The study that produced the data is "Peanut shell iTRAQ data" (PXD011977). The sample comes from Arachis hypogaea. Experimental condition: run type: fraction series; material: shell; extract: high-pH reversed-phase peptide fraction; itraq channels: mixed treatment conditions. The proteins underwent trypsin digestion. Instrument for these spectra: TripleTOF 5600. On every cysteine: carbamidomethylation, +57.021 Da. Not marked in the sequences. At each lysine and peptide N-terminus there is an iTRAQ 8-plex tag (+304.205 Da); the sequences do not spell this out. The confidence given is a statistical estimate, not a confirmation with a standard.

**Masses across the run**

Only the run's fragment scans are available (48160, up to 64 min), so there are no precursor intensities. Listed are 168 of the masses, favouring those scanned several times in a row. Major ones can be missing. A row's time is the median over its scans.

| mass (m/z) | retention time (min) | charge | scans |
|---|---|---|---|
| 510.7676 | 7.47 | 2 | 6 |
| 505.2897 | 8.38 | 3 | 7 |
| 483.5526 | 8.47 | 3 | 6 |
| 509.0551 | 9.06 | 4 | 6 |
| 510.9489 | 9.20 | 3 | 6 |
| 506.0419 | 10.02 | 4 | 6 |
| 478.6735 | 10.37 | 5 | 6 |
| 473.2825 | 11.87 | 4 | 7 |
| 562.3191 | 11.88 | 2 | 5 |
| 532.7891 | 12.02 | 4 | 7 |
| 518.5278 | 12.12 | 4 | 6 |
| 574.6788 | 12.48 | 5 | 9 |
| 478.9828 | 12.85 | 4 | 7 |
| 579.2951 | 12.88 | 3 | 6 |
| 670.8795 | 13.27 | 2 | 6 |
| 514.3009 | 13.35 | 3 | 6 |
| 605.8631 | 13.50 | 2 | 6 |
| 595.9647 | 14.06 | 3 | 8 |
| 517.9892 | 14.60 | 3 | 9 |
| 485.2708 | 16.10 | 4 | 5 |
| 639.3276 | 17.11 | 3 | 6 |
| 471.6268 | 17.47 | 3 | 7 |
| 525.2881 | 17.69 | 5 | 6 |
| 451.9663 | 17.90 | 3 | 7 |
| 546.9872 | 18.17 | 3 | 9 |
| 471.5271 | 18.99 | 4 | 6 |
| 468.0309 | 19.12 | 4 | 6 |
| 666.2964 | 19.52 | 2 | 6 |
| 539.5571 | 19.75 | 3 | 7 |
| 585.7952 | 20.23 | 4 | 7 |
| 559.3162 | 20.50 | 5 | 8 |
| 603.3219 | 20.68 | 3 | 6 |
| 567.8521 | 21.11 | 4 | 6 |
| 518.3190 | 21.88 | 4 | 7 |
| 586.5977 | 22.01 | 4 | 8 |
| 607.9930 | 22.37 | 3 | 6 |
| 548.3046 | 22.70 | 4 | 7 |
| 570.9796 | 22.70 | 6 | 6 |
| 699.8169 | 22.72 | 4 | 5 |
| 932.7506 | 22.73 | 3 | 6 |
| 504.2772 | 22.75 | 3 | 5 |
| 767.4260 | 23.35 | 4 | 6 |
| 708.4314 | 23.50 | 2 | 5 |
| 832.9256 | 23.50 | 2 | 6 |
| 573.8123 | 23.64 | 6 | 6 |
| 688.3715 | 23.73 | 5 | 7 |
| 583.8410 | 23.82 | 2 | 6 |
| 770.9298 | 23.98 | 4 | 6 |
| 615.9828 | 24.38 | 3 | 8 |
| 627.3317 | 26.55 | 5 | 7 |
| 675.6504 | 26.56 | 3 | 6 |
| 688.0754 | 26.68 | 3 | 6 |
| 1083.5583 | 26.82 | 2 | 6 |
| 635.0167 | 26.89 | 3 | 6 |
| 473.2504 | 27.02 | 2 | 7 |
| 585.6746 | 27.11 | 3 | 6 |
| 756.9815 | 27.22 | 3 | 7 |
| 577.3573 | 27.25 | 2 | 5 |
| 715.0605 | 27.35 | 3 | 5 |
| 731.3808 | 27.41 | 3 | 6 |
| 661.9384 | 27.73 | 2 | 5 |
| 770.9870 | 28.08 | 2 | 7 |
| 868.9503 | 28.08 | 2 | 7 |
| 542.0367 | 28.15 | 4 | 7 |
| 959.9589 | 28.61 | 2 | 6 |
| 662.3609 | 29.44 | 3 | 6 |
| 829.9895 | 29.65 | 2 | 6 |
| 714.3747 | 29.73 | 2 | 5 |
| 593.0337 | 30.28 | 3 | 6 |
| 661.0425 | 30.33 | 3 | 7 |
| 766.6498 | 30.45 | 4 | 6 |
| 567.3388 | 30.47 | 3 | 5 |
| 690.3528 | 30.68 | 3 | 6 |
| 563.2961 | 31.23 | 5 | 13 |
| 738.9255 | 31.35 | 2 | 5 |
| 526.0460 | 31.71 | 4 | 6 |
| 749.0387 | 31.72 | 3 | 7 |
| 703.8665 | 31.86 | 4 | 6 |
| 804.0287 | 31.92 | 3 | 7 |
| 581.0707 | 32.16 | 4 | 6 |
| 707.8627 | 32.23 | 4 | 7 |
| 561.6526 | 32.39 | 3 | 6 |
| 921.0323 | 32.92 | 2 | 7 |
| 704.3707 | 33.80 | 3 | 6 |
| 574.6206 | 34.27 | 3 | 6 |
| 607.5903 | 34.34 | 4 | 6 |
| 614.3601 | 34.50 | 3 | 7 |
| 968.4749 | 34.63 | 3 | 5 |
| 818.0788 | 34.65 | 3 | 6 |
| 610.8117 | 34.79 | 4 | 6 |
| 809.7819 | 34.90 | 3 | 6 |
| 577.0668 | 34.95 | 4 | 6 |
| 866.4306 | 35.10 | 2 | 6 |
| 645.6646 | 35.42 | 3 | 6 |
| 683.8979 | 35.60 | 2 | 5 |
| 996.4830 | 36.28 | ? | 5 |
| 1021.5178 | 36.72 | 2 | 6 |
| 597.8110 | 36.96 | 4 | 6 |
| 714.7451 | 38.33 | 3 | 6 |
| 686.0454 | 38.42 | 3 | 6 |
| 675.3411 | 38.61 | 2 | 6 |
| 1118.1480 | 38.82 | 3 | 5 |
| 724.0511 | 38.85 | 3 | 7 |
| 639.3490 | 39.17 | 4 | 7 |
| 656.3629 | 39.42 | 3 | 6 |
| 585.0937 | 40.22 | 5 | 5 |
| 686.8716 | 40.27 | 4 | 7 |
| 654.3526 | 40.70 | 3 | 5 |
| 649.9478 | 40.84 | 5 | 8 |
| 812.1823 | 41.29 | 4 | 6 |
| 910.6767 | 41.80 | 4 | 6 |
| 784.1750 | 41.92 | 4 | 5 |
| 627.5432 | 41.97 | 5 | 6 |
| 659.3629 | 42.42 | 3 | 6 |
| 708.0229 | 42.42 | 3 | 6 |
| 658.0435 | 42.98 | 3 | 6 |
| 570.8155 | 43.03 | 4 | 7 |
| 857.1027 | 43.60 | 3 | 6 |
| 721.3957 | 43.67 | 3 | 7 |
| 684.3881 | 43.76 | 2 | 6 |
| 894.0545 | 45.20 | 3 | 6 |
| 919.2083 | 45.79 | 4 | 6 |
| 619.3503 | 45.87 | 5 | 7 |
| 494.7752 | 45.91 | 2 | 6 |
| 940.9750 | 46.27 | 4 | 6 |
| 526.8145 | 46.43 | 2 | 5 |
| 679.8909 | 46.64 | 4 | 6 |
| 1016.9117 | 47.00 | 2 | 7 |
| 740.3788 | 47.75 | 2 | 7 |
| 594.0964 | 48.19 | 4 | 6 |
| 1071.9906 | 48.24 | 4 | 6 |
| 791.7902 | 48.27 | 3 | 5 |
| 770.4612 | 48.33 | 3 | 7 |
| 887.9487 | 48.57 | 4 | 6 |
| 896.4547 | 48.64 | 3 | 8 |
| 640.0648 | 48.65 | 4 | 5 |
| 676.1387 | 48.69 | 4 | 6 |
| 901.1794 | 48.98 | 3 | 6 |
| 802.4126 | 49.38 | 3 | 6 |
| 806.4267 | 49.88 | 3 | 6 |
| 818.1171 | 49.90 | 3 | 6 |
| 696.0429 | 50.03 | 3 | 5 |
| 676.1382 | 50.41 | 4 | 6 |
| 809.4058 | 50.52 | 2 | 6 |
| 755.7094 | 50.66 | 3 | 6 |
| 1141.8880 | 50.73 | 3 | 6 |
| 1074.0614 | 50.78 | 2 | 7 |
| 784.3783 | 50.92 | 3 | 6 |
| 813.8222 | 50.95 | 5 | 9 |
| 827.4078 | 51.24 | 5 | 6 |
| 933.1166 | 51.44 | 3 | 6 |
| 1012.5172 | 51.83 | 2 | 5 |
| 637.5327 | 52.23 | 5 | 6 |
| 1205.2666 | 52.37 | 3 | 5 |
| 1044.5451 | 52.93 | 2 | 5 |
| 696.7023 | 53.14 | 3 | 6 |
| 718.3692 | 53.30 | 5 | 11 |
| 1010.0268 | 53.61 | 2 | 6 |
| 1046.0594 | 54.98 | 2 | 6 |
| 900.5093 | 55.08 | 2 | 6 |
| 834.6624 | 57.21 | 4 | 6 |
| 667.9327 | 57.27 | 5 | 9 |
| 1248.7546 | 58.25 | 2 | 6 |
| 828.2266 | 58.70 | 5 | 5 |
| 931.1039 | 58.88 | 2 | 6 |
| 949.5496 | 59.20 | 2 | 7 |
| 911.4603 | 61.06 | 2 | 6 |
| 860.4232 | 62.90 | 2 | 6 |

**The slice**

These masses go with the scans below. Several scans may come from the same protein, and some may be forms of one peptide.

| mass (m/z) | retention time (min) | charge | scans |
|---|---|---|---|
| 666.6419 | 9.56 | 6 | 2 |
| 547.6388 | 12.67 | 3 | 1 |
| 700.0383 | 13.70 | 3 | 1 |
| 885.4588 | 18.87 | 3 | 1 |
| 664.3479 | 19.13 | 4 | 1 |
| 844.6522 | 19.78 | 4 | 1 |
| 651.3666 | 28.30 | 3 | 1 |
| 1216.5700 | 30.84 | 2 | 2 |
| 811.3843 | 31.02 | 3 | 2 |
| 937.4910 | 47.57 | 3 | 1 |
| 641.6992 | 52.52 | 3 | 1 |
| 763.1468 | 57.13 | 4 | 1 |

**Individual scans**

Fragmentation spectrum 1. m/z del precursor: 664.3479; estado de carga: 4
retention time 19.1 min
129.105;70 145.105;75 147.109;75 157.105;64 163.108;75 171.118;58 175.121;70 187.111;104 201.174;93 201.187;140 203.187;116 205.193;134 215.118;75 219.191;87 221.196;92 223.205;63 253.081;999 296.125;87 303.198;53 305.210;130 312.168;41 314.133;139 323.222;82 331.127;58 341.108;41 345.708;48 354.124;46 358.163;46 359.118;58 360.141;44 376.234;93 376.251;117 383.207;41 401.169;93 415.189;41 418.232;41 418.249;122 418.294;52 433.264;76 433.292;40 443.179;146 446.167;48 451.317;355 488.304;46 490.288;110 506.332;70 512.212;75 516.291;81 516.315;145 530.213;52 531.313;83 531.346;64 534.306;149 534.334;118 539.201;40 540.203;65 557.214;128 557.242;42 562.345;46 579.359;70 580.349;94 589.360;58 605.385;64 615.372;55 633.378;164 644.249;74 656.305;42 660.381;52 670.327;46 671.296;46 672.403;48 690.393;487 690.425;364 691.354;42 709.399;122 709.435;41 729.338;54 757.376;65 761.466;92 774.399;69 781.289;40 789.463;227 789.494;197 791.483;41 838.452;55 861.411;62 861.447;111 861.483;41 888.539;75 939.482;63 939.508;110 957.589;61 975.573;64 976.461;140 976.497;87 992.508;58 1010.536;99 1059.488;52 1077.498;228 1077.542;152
Assigned peaks: 305.21 cleaved tag | 376.25 b1 | 433.26 b2 | 451.32 y1 | 506.33 a3 | 516.32 b3-H2O | 534.31 b3 | 562.35 y2-H2O | 580.35 y2 | 605.39 a4 | 615.37 b4-H2O | 633.38 b4 | 672.40 b5-H2O | 690.39 b5 | 709.40 y3 | 789.46 b6 | 838.45 y4 | 888.54 b7 | 939.48 y5 | 975.57 b8 | 992.51 y6-H2O | 1010.54 y6
Best candidate: AGTVGVVSPTDENIATEEEK
Probability: 0.99

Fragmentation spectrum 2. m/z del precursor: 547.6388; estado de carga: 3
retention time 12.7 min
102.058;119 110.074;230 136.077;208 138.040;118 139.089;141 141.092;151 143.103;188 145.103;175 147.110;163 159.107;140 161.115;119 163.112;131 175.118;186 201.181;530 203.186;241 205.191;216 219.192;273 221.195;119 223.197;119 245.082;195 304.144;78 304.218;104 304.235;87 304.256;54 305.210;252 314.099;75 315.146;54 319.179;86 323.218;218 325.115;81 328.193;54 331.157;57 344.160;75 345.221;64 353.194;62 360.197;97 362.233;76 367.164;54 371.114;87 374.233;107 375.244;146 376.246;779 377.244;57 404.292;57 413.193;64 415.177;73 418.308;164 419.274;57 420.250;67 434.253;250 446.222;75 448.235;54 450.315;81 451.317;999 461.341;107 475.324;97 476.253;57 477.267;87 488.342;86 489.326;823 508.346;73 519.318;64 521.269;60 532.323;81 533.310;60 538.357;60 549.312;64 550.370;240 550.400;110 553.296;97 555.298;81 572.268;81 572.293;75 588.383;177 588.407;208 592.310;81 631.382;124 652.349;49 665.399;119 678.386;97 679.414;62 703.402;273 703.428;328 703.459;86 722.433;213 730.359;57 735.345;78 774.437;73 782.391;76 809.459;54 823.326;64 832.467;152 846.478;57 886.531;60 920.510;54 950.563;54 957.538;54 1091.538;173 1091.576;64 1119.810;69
Assigned peaks: 305.21 cleaved tag | 376.25 b1 | 451.32 y1 | 461.34 a2 | 489.33 b2 | 588.41 b3 | 665.40 y3 | 703.43 b4 | 722.43 y4 | 809.46 y5 | 832.47 b5 | 920.51 y6-H2O | 1091.54 b8
Best candidate: ALVDESGDVK
Probability: 0.99

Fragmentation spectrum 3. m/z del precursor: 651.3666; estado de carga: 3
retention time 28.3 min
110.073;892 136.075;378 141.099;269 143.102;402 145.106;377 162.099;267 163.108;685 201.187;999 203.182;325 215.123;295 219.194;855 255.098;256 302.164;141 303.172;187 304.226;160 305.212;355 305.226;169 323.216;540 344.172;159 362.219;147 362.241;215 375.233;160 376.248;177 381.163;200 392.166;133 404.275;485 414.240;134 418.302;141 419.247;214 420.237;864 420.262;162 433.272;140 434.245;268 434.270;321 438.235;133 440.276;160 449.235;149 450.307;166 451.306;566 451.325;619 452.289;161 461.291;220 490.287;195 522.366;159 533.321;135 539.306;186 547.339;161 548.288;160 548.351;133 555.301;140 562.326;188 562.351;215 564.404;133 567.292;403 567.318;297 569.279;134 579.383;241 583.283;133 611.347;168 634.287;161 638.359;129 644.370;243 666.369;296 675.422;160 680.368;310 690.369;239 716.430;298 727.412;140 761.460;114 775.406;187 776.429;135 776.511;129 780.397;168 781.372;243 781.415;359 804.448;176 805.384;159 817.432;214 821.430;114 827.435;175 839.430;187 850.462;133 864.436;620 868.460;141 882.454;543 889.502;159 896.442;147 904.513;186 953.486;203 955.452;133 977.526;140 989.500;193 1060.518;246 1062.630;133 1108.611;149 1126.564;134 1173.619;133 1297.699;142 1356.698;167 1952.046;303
Assigned peaks: 110.07 Imm-H | 305.21 cleaved tag | 414.24 y4-NH3(2+) | 420.24 b1 | 451.33 y1 | 539.31 a2 | 562.35 y2-NH3 | 567.32 b2 | 579.38 y2 | 666.37 b3 | 716.43 y3 | 781.42 b4 | 864.44 b5-H2O | 882.45 b5 | 977.53 b6-H2O | 1108.61 b7 | 1356.70 b9-NH3
Best candidate: DFVDTLLQHQK
Probability: 0.99

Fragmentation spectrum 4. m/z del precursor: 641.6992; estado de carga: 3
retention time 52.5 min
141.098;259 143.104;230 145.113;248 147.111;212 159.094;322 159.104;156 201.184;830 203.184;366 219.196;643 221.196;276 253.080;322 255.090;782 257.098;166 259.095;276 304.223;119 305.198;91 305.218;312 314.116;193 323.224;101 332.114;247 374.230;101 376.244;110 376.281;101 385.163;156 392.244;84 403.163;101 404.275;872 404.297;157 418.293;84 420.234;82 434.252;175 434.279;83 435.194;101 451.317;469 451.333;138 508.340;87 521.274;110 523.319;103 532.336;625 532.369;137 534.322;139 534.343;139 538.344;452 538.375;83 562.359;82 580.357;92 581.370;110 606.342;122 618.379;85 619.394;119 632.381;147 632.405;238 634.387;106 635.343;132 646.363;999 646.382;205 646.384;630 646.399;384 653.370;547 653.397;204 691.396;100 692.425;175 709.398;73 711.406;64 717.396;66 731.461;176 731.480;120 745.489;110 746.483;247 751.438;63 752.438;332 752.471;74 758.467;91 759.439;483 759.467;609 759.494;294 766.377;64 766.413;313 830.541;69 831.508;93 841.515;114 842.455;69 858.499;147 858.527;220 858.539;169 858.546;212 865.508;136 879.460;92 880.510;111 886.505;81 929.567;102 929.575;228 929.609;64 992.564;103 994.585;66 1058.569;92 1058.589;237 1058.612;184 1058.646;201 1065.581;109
Assigned peaks: 376.28 a1 | 404.28 b1 | 451.32 y1 | 532.34 b2 | 538.34 y2 | 618.38 a3 | 646.38 b3 | 653.37 y3 | 751.44 y11-H2O(2+) | 752.44 y4 | 759.47 b4 | 830.54 a5 | 841.52 b5-NH3 | 858.54 b5 | 929.58 b6 | 994.59 y6 | 1058.61 b7
Best candidate: VQNLVAEIVDSK
Probability: 0.90

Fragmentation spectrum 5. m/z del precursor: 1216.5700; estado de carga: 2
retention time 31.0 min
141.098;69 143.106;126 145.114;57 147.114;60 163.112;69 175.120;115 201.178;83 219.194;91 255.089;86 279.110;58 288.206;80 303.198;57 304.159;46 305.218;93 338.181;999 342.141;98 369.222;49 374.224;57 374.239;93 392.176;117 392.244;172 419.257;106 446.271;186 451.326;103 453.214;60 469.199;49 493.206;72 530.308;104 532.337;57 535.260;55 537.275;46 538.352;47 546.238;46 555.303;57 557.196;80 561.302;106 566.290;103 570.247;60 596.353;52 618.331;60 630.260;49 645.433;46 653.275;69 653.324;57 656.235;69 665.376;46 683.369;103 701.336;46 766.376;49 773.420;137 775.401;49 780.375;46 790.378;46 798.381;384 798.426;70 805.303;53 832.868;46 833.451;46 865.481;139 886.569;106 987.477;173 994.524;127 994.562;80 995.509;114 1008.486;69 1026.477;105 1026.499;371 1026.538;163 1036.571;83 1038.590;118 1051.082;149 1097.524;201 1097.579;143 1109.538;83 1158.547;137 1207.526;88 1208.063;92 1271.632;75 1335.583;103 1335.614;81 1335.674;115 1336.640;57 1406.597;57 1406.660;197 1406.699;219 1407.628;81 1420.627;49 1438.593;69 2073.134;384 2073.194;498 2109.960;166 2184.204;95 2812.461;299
Assigned peaks: 175.12 y1 | 338.18 y2 | 392.24 b1 | 453.21 y3 | 555.30 b2 | 566.29 y4 | 683.37 b3 | 780.38 b4-H2O | 798.38 b4 | 865.48 y7 | 994.52 y8 | 1008.49 b6-H2O | 1026.50 b6 | 1097.52 b7 | 1109.54 y9 | 1208.06 precursor-NH3(2+) | 1406.70 y12 | 1420.63 b10-H2O
Best candidate: SYQDLDAPEDEVTVIDYR
Probability: 0.99

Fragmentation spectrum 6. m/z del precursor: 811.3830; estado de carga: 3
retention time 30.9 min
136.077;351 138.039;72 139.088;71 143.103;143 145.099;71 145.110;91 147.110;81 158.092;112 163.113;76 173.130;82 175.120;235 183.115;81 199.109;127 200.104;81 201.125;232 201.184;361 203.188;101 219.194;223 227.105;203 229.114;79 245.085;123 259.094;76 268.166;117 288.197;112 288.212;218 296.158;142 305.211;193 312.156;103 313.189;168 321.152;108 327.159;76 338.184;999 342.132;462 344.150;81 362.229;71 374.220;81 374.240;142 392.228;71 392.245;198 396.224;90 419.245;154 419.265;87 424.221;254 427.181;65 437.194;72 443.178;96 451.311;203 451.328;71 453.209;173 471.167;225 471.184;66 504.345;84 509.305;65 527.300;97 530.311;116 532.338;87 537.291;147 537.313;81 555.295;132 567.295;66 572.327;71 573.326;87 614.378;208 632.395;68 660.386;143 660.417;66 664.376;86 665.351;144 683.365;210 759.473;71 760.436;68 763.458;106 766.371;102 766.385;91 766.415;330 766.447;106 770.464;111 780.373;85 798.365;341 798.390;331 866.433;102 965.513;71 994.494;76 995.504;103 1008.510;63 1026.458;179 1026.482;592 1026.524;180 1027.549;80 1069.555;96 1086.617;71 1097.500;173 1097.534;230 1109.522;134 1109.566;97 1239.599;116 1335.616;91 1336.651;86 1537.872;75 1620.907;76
Same neutral mass as scan 5, in a different charge state and at about the same time. The peaks in common include that scan's b1, b3, b4, b7, y1, y2 and y3.
Assigned peaks: 136.08 Imm-Y | 158.09 y1-NH3 | 175.12 y1 | 227.11 y3(2+) | 305.21 cleaved tag | 321.15 y2-NH3 | 338.18 y2 | 342.13 int(PED) | 392.25 b1 | 453.21 y3 | 537.29 b2-H2O | 665.35 y5 | 683.37 b3 | 766.42 y6 | 780.37 b4-H2O | 798.39 b4 | 1008.51 b6-H2O | 1026.52 b6 | 1097.53 b7 | 1109.57 y9
Best candidate: SYQDLDAPEDEVTVIDYR
Probability: 0.99

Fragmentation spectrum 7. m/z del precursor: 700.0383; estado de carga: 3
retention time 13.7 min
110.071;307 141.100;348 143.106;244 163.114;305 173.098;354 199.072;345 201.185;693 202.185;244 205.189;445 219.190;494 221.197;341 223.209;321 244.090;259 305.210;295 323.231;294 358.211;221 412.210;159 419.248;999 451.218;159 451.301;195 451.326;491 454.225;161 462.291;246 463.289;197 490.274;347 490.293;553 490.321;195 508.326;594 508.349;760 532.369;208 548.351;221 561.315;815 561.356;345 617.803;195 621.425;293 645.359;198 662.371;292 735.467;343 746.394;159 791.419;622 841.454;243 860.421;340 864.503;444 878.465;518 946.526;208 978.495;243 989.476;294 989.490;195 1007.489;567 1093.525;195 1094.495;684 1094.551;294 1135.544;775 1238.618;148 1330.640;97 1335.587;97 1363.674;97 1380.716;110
Assigned peaks: 305.21 cleaved tag | 419.25 b1 | 451.33 y1 | 462.29 a2 | 490.29 b2 | 508.35 y2 | 621.43 y3 | 645.36 b4-NH3 | 662.37 b4 | 735.47 y4 | 791.42 b5 | 864.50 y5 | 878.47 b6 | 989.49 b7-H2O | 1007.49 b7 | 1135.54 b8 | 1363.67 b10
Best candidate: NAATESEQVENLGK
Probability: 0.99

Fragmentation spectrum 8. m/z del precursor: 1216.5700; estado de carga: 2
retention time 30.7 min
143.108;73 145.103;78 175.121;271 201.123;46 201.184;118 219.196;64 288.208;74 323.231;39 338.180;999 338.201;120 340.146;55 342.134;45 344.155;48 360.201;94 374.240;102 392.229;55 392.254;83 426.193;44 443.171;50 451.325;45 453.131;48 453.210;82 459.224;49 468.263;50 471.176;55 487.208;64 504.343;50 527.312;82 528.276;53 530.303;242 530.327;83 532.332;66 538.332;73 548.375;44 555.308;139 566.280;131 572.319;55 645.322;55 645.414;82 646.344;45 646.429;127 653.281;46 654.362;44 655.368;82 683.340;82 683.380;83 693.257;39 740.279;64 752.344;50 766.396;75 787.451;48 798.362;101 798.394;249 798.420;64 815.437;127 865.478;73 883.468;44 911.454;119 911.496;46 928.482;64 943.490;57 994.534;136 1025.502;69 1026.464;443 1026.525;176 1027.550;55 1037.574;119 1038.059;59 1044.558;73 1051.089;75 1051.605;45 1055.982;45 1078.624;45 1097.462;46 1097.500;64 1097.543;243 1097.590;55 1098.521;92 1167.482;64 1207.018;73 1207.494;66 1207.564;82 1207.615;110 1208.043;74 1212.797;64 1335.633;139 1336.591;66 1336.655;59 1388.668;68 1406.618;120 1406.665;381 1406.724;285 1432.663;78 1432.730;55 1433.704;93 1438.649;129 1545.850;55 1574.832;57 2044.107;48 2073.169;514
Same precursor as scan 5 and at about the same time. Recurring here: that scan's b3, b4, b7, y1, y2, y3, y7 and y8.
Assigned peaks: 175.12 y1 | 338.18 y2 | 453.21 y3 | 471.18 int(PEDE) | 527.31 a2 | 555.31 b2 | 655.37 a3 | 683.38 b3 | 752.34 y13-H2O(2+) | 766.40 y6 | 798.39 b4 | 865.48 y7 | 994.53 y8 | 1026.53 b6 | 1097.54 b7 | 1207.56 precursor-H2O(2+) | 1335.63 y11 | 1388.67 y12-H2O | 1406.67 y12 | 1438.65 b10
Best candidate: SYQDLDAPEDEVTVIDYR
Probability: 0.99

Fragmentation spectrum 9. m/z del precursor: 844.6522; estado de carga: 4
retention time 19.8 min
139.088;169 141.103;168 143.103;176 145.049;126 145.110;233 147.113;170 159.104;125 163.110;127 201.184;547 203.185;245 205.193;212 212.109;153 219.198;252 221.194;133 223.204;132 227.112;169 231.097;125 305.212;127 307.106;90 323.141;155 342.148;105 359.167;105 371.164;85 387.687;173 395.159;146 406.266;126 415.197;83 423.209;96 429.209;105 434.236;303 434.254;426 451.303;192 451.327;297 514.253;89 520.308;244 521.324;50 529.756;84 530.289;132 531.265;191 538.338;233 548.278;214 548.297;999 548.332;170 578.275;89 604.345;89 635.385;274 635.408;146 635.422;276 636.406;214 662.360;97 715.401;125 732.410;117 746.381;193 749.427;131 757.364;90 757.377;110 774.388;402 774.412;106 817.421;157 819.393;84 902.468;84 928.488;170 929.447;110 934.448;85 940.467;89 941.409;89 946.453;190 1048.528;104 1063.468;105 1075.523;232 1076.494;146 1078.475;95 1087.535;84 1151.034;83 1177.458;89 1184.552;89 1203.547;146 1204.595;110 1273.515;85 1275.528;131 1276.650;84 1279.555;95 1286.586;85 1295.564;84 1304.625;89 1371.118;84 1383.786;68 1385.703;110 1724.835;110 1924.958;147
Assigned peaks: 305.21 cleaved tag | 359.17 int(SRD) | 406.27 a1 | 429.21 int(NSNI) | 434.25 b1 | 451.33 y1 | 520.31 a2 | 521.32 y2-NH3 | 530.29 b2-H2O | 531.27 b2-NH3 | 548.30 b2 | 635.41 y3 | 732.41 y4-NH3 | 757.36 b4-NH3 | 774.39 b4 | 929.45 b6-NH3 | 1075.52 b7 | 1304.63 b9 | 1371.12 b21(2+) | 1924.96 y14
Best candidate: ENPEATEQTFNSNISRDEMENPSK
Probability: 0.90

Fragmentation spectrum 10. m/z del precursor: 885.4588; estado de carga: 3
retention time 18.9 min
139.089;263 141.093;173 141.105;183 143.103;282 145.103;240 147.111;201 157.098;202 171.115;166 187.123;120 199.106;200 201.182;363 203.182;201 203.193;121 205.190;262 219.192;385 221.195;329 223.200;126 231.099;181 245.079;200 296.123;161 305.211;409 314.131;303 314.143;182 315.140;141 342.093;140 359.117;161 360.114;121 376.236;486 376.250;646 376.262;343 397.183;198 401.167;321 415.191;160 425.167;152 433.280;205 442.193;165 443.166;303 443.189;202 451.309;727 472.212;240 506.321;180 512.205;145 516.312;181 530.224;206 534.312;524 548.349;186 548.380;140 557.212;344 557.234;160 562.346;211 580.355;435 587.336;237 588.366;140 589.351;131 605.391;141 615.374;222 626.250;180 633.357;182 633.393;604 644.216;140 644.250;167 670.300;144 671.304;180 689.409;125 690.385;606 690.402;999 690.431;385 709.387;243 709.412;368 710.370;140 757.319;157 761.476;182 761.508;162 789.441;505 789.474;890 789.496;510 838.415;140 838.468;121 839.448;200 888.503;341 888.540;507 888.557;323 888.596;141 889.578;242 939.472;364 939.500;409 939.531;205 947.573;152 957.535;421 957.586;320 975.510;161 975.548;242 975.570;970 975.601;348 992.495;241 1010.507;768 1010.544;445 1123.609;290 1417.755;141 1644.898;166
The same neutral mass as scan 1, in a different charge state and at about the same time. Shared peaks include scan 1's b5, b6, b7, b8, y2, y3, y5 and y6.
Assigned peaks: 305.21 cleaved tag | 359.12 int(DEN) | 376.25 b1 | 401.17 int(SPTD) | 506.32 a3 | 516.31 b3-H2O | 534.31 b3 | 562.35 y2-H2O | 580.36 y2 | 605.39 a4 | 615.37 b4-H2O | 633.39 b4 | 670.30 int(PTDENI) | 690.40 b5 | 709.41 y3 | 761.48 a6 | 789.47 b6 | 888.54 b7 | 939.50 y5 | 957.59 b8-H2O | 975.57 b8 | 1010.54 y6 | 1123.61 y7 | 1417.76 b12 | 1644.90 b14
Best candidate: AGTVGVVSPTDENIATEEEK
Probability: 0.99

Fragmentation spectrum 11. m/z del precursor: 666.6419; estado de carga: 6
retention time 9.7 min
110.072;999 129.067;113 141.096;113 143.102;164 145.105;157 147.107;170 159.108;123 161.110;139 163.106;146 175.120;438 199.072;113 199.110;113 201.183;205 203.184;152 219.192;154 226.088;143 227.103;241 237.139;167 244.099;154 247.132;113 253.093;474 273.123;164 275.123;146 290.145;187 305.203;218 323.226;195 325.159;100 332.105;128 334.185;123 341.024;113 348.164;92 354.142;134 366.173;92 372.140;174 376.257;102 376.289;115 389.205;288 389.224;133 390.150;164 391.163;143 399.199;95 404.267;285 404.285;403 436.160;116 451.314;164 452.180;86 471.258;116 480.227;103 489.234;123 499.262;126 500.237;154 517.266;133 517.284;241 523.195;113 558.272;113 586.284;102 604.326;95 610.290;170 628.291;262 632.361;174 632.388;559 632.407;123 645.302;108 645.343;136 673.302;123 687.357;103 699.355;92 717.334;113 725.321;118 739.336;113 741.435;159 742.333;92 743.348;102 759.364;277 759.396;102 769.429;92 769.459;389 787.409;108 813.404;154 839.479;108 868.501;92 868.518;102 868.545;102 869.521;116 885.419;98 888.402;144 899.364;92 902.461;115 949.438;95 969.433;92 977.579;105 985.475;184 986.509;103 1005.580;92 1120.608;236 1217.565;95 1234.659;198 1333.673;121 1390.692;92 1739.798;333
Assigned peaks: 110.07 Imm-H | 175.12 y1 | 273.12 y2-NH3 | 290.15 y2 | 334.19 int(PVH) | 376.29 a1 | 390.15 int(HHD) | 404.29 b1 | 499.26 b11(3+) | 500.24 y4-NH3 | 517.27 y4 | 632.39 b3 | 645.34 y5 | 699.36 int(PVHHDI) | 759.36 y6 | 769.46 b4 | 868.52 b5 | 885.42 b21(3+) | 888.40 y7 | 977.58 a6 | 985.48 y8 | 1005.58 b6 | 1120.61 b7 | 1234.66 b8 | 1390.69 b10-H2O | 1739.80 b13
Best candidate: VLDHVHDNSSSEDQNSPVHHDINEPENQQVDR
Probability: 0.99

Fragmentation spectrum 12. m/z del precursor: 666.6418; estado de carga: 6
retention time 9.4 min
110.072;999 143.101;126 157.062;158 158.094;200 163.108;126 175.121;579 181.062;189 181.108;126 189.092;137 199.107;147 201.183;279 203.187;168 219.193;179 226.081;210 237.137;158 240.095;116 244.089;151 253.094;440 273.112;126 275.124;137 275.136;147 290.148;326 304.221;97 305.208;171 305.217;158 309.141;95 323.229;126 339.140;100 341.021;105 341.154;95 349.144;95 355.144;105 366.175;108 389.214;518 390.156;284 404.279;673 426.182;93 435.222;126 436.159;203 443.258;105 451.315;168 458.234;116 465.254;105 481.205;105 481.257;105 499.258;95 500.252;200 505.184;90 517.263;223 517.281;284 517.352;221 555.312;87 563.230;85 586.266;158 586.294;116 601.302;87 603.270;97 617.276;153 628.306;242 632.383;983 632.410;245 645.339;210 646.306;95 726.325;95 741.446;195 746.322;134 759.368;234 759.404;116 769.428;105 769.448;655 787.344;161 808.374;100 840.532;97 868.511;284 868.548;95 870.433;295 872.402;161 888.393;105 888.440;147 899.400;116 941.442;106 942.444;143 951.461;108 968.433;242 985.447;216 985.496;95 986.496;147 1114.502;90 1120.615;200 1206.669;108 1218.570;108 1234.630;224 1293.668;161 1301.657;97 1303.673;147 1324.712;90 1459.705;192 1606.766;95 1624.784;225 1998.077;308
The same precursor as scan 11 and at about the same time. Shared peaks include scan 11's b4, b5, b7, b11(3+), y1, y2, y5 and y6.
Assigned peaks: 110.07 Imm-H | 158.09 y1-NH3 | 175.12 y1 | 253.09 int(DH) | 275.12 int(HH) | 290.15 y2 | 366.18 int(LDH) | 389.21 y3 | 404.28 b1 | 499.26 b11(3+) | 500.25 y4-NH3 | 517.28 y4 | 628.31 y5-NH3 | 632.38 b3 | 645.34 y5 | 759.37 y6 | 769.45 b4 | 868.51 b5 | 968.43 y8-NH3 | 1114.50 y9 | 1120.62 b7 | 1234.63 b8 | 1303.67 b9-H2O | 1606.77 b12-H2O | 1624.78 b12
Best candidate: VLDHVHDNSSSEDQNSPVHHDINEPENQQVDR
Probability: 0.90

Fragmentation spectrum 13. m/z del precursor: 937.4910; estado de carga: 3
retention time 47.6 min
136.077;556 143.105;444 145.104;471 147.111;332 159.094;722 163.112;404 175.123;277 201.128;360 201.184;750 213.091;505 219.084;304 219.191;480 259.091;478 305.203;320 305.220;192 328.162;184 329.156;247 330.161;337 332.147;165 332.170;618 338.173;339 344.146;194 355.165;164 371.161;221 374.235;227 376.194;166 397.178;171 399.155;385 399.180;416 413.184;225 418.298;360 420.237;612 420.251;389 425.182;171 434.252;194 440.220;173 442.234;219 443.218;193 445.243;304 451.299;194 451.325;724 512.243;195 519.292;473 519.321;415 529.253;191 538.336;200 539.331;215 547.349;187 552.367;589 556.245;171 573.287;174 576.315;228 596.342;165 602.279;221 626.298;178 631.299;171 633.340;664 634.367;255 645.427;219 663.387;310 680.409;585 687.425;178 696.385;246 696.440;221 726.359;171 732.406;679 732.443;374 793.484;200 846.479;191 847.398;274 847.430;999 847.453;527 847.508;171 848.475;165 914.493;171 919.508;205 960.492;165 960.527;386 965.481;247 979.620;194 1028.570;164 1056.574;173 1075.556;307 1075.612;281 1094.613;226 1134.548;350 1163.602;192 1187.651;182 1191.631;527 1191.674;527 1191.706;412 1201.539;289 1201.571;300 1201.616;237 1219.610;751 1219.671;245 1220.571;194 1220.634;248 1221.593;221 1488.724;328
Assigned peaks: 159.09 Imm-W | 344.15 int(DLD) | 420.24 b1 | 451.33 y1 | 552.37 y2 | 596.34 y7(2+) | 633.34 b4 | 663.39 y3-NH3 | 696.39 y9(2+) | 732.41 b5 | 847.45 b6 | 960.53 b7 | 1075.56 b8 | 1094.61 y6 | 1191.67 y7 | 1201.62 b10-H2O | 1219.61 b10 | 1488.72 b13-H2O
Best candidate: DVGGVDLDSGISSLPDWIQTK
Probability: 0.99

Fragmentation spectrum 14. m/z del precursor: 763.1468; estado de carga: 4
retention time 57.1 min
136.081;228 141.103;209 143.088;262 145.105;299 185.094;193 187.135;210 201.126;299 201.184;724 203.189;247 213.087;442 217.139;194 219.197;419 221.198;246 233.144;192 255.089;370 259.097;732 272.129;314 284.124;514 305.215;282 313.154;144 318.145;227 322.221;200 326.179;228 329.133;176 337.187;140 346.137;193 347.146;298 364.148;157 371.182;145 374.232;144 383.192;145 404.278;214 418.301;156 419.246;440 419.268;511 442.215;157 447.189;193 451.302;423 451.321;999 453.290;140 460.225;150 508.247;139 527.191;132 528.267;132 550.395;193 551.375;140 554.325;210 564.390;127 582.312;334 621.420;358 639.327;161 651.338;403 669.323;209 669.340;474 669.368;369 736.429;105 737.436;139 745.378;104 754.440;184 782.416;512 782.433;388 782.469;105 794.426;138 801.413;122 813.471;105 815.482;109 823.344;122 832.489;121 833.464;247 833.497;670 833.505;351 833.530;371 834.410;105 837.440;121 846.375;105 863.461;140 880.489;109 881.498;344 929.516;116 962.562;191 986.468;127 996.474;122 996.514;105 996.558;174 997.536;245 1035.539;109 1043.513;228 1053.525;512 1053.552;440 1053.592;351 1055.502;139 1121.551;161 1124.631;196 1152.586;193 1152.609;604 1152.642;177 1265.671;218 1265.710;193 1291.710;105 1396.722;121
Assigned peaks: 284.12 int(PDA) | 305.22 cleaved tag | 346.14 int(FTD-H2O) | 364.15 int(FTD) | 383.19 int(PDAV) | 451.32 y1 | 460.23 int(IMNT) | 550.40 y2 | 554.33 a2 | 582.31 b2 | 621.42 y3 | 651.34 b3-H2O | 669.34 b3 | 754.44 a4 | 782.43 b4 | 815.48 y5-H2O | 833.51 y5 | 881.50 b5 | 962.56 y6 | 996.51 b6 | 1035.54 b7-H2O | 1053.55 b7 | 1152.61 b8 | 1265.71 b9 | 1291.71 y9 | 1396.72 b10
Best candidate: NYSLVDGVIMNTFTDLEPDAVK
Probability: 0.99

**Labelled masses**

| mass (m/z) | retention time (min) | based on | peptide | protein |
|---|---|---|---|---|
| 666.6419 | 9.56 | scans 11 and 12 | VLDHVHDNSSSEDQNSPVHHDINEPENQQVDR | Pentacotripeptide-repeat region of PRORP domain-containing protein (A0A444XX80) |
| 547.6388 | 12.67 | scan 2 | ALVDESGDVK | Pentacotripeptide-repeat region of PRORP domain-containing protein (A0A444XX80) |
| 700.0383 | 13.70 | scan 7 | NAATESEQVENLGK | Pentacotripeptide-repeat region of PRORP domain-containing protein (A0A444XX80) |
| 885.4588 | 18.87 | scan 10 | AGTVGVVSPTDENIATEEEK | Pentacotripeptide-repeat region of PRORP domain-containing protein (A0A444XX80) |
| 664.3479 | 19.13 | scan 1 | AGTVGVVSPTDENIATEEEK | Pentacotripeptide-repeat region of PRORP domain-containing protein (A0A444XX80) |
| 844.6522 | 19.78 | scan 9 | ENPEATEQTFNSNISRDEMENPSK | Pentacotripeptide-repeat region of PRORP domain-containing protein (A0A444XX80) |
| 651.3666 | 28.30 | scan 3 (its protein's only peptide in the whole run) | DFVDTLLQHQK | Cytochrome P450 (A0A445AAL9) (rests on one peptide) |
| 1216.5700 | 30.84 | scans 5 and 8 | SYQDLDAPEDEVTVIDYR | C2H2-type domain-containing protein (A0A444XZR6) |
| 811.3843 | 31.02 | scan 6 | SYQDLDAPEDEVTVIDYR | C2H2-type domain-containing protein (A0A444XZR6) |
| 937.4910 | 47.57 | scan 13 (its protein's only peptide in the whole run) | DVGGVDLDSGISSLPDWIQTK | Metaxin (A0A445ENP2) (rests on one peptide) |
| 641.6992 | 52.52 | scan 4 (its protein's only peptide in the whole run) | VQNLVAEIVDSK | RCK N-terminal domain-containing protein (A0A444XQ44) (rests on one peptide) |
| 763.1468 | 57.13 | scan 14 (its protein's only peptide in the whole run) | NYSLVDGVIMNTFTDLEPDAVK | Glycosyltransferase (A0A445EHA2) (rests on one peptide) |

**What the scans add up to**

- Scans 1, 2, 7, 9, 10, 11 and 12: 5 peptides of Pentacotripeptide-repeat region of PRORP domain-containing protein (Ahy_B09g100236, A0A444XX80). These scans cover residues 64-105, 120-133, 152-171 and 422-445 of its 1148 residues.